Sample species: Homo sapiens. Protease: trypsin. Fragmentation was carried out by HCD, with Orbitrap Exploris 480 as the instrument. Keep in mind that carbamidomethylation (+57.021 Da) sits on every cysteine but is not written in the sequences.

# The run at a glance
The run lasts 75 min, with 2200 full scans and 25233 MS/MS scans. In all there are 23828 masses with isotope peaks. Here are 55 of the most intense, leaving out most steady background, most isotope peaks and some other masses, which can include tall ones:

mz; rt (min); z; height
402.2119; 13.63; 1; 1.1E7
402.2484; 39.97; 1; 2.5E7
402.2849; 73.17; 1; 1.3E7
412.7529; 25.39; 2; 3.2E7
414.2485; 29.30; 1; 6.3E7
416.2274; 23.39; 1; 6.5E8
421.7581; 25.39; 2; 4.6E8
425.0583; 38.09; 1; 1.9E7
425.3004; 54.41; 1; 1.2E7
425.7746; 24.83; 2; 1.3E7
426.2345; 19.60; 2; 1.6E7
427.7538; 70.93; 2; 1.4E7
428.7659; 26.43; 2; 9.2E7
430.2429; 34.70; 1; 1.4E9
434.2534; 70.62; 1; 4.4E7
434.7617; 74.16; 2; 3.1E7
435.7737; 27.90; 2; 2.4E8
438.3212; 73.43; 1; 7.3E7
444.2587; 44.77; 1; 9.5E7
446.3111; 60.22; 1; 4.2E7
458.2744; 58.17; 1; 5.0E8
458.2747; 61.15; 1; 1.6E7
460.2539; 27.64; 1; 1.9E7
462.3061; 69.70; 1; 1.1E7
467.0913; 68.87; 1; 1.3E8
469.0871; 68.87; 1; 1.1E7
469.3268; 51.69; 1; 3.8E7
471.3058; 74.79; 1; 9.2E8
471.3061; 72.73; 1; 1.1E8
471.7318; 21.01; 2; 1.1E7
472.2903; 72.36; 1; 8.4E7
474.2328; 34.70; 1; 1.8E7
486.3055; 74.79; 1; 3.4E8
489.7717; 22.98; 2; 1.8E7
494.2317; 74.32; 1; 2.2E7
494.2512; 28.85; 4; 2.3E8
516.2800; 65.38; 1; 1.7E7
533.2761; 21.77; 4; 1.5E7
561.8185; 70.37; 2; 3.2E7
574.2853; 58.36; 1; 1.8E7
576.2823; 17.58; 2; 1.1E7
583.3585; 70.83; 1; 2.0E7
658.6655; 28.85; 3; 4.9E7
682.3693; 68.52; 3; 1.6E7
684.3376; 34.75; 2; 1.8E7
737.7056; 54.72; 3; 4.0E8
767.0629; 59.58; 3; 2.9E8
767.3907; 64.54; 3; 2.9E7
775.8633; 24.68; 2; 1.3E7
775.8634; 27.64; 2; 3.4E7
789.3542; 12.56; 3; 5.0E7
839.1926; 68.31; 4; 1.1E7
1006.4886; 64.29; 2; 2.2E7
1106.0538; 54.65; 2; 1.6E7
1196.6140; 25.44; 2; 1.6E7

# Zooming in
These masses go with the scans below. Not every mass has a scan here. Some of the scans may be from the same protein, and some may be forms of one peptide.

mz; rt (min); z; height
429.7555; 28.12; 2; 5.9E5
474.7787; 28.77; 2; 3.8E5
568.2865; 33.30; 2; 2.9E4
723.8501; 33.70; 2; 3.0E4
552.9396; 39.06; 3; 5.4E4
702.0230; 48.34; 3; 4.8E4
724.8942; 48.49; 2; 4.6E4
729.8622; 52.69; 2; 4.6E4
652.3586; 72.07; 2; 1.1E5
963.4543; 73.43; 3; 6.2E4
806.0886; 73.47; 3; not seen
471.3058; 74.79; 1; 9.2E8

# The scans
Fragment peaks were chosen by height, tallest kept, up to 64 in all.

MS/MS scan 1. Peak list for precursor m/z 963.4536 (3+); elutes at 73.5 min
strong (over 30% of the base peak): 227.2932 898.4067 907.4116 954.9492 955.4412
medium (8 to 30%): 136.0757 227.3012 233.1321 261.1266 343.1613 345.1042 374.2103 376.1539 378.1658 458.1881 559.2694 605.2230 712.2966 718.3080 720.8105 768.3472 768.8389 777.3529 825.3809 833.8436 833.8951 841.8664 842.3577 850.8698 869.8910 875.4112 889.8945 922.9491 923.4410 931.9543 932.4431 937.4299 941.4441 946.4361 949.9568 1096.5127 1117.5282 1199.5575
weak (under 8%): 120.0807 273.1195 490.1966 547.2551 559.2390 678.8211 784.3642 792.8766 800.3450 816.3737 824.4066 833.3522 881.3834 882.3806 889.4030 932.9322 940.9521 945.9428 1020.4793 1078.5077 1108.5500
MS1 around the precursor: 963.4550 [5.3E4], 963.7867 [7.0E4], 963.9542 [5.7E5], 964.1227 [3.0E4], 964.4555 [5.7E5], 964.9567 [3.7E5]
Ranked matches:
1. VDYILSVM(+15.99)NVPDFDFPPEFYEHAK, probability 90%
Fragment assignments: 120.0807 imm F, 136.0757 imm Y, 378.1658 b3, 559.2694 y9++, 777.3529 y6-NH3, 869.8910 y14++, 1020.4793 y8, 1117.5282 y9, 1199.5575 y20++

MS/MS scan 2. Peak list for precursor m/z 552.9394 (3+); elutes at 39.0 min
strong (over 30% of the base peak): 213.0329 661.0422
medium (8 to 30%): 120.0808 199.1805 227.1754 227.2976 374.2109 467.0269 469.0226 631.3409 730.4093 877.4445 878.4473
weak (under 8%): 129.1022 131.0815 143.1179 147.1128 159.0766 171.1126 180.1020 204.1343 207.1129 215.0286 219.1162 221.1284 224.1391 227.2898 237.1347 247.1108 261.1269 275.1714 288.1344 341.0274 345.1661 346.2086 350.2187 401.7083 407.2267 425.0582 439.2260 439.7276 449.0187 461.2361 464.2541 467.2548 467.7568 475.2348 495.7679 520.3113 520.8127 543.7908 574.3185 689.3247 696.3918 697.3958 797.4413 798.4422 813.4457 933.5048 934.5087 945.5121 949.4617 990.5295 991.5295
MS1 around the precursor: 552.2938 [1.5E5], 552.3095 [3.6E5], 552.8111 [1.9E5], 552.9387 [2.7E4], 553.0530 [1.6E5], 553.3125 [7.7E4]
Ranked matches:
1. HVIPM(+15.99)NPNTDDLFK, probability 90%
Fragment assignments: 120.0808 imm F, 129.1022 y1-H2O, 147.1128 y1, 204.1343 y3++, 224.1391 b4++, 237.1347 b2, 350.2187 b3, 475.2348 y8++, 949.4617 y8

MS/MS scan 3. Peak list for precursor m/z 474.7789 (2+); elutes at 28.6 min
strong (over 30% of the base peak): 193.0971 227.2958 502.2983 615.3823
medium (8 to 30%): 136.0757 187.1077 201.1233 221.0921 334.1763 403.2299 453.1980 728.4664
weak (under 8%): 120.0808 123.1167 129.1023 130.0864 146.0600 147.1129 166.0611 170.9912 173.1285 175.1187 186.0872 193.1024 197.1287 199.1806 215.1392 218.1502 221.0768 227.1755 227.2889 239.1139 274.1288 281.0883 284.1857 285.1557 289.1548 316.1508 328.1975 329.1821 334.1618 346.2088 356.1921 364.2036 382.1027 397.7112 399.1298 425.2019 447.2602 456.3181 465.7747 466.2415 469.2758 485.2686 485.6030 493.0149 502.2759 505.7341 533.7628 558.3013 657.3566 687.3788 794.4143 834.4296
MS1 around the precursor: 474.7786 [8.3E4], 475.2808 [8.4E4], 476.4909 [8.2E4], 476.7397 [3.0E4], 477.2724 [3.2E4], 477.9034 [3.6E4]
Ranked matches:
1. GYILVGQAK, probability 99%
Fragment assignments: 129.1023 y1-H2O, 130.0864 y1-NH3, 136.0757 imm Y, 147.1129 y1, 186.0872 GQ internal, 193.0971 a2, 199.1806 IL-CO internal, 201.1233 y2-NH3, 218.1502 y2, 221.0921 b2, 227.1755 IL internal, 285.1557 VGQ internal, 328.1975 y3-H2O, 329.1821 y3-NH3, 334.1763 b3, 346.2088 y3, 356.1921 VGQA internal, 403.2299 y4, 447.2602 b4, 465.7747 p-H2O++, 485.2686 y5-NH3, 502.2983 y5, 615.3823 y6, 728.4664 y7

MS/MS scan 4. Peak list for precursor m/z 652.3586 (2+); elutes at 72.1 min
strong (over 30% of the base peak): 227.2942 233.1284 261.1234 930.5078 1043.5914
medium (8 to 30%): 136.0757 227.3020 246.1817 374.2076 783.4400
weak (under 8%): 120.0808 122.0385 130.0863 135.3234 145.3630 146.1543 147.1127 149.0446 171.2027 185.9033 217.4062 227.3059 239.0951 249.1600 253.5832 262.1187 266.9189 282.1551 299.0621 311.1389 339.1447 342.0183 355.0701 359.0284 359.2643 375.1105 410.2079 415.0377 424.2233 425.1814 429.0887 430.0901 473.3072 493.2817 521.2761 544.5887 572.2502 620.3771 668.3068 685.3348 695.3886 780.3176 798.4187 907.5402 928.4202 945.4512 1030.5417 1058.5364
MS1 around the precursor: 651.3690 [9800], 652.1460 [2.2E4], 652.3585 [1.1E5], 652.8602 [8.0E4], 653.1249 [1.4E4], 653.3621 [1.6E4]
Ranked matches:
1. PYLFYFNIVK, probability 99%
Fragment assignments: 120.0808 imm F, 130.0863 y1-NH3, 136.0757 imm Y, 147.1127 y1, 233.1284 a2, 246.1817 y2, 261.1234 b2, 262.1187 FN internal, 311.1389 FY internal, 359.2643 y3, 374.2076 b3, 424.2233 YLF internal, 425.1814 YFN internal, 473.3072 y4, 493.2817 a4, 521.2761 b4, 572.2502 FYFN internal, 620.3771 y5, 783.4400 y6, 928.4202 b7-NH3, 930.5078 y7, 945.4512 b7, 1030.5417 a8, 1043.5914 y8, 1058.5364 b8

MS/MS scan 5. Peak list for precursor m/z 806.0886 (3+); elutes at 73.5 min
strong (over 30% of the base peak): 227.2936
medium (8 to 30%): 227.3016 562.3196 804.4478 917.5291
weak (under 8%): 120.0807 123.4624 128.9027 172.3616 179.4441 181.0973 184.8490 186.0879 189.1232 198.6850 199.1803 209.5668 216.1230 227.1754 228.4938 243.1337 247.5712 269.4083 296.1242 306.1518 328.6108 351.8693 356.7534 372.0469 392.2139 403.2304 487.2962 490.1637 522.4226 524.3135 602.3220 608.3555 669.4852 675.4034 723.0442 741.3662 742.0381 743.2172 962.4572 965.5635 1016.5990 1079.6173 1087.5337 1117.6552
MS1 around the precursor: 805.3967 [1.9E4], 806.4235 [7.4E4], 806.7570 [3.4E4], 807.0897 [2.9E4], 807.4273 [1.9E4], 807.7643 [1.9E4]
Ranked matches:
1. ILLM(+15.99)DLNEEDPTVLELGITGSK, probability 99%
Fragment assignments: 199.1803 a2, 227.1754 b2, 392.2139 y4, 487.2962 b4, 562.3196 y6, 602.3220 b5, 675.4034 y7, 804.4478 y8, 917.5291 y9, 1016.5990 y10, 1087.5337 b9, 1117.6552 y11

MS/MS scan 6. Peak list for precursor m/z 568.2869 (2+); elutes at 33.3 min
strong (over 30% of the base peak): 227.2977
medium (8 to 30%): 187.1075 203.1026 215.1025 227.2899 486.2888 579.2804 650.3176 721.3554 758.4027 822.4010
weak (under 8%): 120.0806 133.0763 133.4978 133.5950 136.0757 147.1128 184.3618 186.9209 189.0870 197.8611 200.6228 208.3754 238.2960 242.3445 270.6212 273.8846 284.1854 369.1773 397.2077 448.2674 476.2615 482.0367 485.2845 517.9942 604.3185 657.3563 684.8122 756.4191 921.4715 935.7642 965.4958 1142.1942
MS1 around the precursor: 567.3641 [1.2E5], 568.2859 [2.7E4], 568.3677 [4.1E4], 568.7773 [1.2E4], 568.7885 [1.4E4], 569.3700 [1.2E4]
Ranked matches:
1. DVVTAAGDM(+15.99)LK, probability 99%
Fragment assignments: 147.1128 y1, 187.1075 a2, 215.1025 b2, 397.2077 b4-H2O, 579.2804 y5, 650.3176 y6, 657.3563 y7-CH4SO, 721.3554 y7, 758.4027 y8-CH4SO, 822.4010 y8, 921.4715 y9

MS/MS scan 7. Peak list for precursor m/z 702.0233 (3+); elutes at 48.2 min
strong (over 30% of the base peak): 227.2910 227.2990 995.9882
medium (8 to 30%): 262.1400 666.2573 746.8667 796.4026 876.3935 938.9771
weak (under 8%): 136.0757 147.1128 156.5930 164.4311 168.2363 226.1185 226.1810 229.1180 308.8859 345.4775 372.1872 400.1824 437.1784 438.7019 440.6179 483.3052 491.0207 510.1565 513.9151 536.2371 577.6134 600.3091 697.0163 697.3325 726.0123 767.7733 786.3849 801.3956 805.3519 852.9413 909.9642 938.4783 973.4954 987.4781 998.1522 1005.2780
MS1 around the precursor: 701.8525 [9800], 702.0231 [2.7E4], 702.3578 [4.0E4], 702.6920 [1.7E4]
Ranked matches:
1. IDGNLVVRPYTPISSDDDK, probability 99%
Fragment assignments: 136.0757 imm Y, 147.1128 y1, 229.1180 b2, 262.1400 y2, 372.1872 a4, 400.1824 b4, 438.7019 y8++, 666.2573 y6, 697.3325 y12++, 746.8667 y13++, 796.4026 y14++, 852.9413 y15++, 876.3935 y8, 909.9642 y16++, 938.4783 y17++, 938.9771 y17++ 13C, 987.4781 y18-NH3++, 995.9882 y18++

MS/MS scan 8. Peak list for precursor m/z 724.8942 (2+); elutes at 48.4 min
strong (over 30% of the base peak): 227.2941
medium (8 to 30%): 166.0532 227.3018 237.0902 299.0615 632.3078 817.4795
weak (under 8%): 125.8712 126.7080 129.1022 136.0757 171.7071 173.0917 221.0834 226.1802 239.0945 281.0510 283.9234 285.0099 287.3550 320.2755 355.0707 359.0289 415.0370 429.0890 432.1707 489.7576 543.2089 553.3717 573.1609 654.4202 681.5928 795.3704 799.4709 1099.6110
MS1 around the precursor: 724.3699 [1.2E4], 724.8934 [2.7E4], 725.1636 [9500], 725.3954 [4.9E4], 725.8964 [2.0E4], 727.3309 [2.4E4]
Ranked matches:
1. KLTPITYPQGLAM(+15.99), probability 99%
Fragment assignments: 136.0757 imm Y, 166.0532 y1, 173.0917 y2-CH4SO, 237.0902 y2, 553.3717 b5, 632.3078 y6, 654.4202 b6, 795.3704 y7, 799.4709 b7-H2O, 817.4795 b7, 1099.6110 b10

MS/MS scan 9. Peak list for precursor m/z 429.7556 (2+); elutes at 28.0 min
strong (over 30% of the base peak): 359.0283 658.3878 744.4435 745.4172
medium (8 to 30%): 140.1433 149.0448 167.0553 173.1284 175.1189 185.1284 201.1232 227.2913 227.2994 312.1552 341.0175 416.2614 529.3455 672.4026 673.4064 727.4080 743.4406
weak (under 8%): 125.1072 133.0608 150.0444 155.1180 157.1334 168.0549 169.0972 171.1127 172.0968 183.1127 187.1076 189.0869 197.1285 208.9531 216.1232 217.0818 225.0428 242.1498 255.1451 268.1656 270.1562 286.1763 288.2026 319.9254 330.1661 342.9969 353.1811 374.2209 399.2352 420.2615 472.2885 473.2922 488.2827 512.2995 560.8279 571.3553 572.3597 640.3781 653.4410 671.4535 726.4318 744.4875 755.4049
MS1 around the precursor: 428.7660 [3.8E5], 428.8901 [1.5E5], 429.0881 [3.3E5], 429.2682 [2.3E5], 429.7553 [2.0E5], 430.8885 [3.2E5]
Ranked matches:
1. LSELQLR, probability 99%
Fragment assignments: 173.1284 a2, 175.1189 y1, 183.1127 b2-H2O, 201.1232 b2, 288.2026 y2, 312.1552 b3-H2O, 330.1661 b3, 399.2352 y3-NH3, 416.2614 y3, 529.3455 y4, 640.3781 y5-H2O, 658.3878 y5, 727.4080 y6-H2O, 745.4172 y6

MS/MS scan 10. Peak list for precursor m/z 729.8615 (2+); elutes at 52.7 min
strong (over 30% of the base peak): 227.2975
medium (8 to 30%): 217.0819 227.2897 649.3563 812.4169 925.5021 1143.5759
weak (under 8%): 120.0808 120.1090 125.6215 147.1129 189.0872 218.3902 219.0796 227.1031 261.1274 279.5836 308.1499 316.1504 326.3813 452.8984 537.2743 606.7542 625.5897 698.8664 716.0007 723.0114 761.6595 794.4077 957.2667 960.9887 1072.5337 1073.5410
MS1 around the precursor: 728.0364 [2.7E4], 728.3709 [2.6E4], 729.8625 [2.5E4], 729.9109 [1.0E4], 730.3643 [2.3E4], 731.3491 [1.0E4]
Ranked matches:
1. SEVAM(+15.99)LYPELYK, probability 99%
Fragment assignments: 147.1129 y1, 189.0872 a2, 217.0819 b2, 316.1504 b3, 649.3563 y5, 794.4077 y6-H2O, 812.4169 y6, 925.5021 y7, 1072.5337 y8, 1143.5759 y9

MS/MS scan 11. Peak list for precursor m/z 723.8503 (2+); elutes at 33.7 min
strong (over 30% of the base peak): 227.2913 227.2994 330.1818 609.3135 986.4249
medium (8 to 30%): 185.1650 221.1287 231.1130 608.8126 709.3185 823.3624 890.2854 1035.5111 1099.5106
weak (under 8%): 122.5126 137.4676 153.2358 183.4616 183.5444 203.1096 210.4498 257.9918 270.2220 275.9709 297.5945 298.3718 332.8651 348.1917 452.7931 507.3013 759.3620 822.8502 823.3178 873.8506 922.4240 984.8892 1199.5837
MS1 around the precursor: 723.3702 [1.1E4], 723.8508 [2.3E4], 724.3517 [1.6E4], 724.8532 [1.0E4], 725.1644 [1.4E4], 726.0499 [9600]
Ranked matches:
1. FTVIYNEQM(+15.99)ASK, probability 90%
Fragment assignments: 221.1287 a2, 231.1130 b2-H2O, 330.1818 b3-H2O, 348.1917 b3, 709.3185 y6, 759.3620 y7-CH4SO, 823.3624 y7, 922.4240 y8-CH4SO, 986.4249 y8, 1035.5111 y9-CH4SO, 1099.5106 y9

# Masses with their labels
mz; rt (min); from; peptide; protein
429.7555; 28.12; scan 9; LSELQLR; TMED9 (or a close relative)
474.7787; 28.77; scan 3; GYILVGQAK; C4BPA
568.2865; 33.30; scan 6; DVVTAAGDM(+15.99)LK; PSAP
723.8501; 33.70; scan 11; FTVIYNEQM(+15.99)ASK; TMT1A
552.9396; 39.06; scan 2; HVIPM(+15.99)NPNTDDLFK; PLS3
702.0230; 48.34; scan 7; IDGNLVVRPYTPISSDDDK; CYB5R3
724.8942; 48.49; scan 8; KLTPITYPQGLAM(+15.99); RAC1
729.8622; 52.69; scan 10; SEVAM(+15.99)LYPELYK; ATP9A
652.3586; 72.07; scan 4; PYLFYFNIVK; SLC44A2
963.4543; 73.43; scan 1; VDYILSVM(+15.99)NVPDFDFPPEFYEHAK; GNAS
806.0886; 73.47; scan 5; ILLM(+15.99)DLNEEDPTVLELGITGSK; PON1
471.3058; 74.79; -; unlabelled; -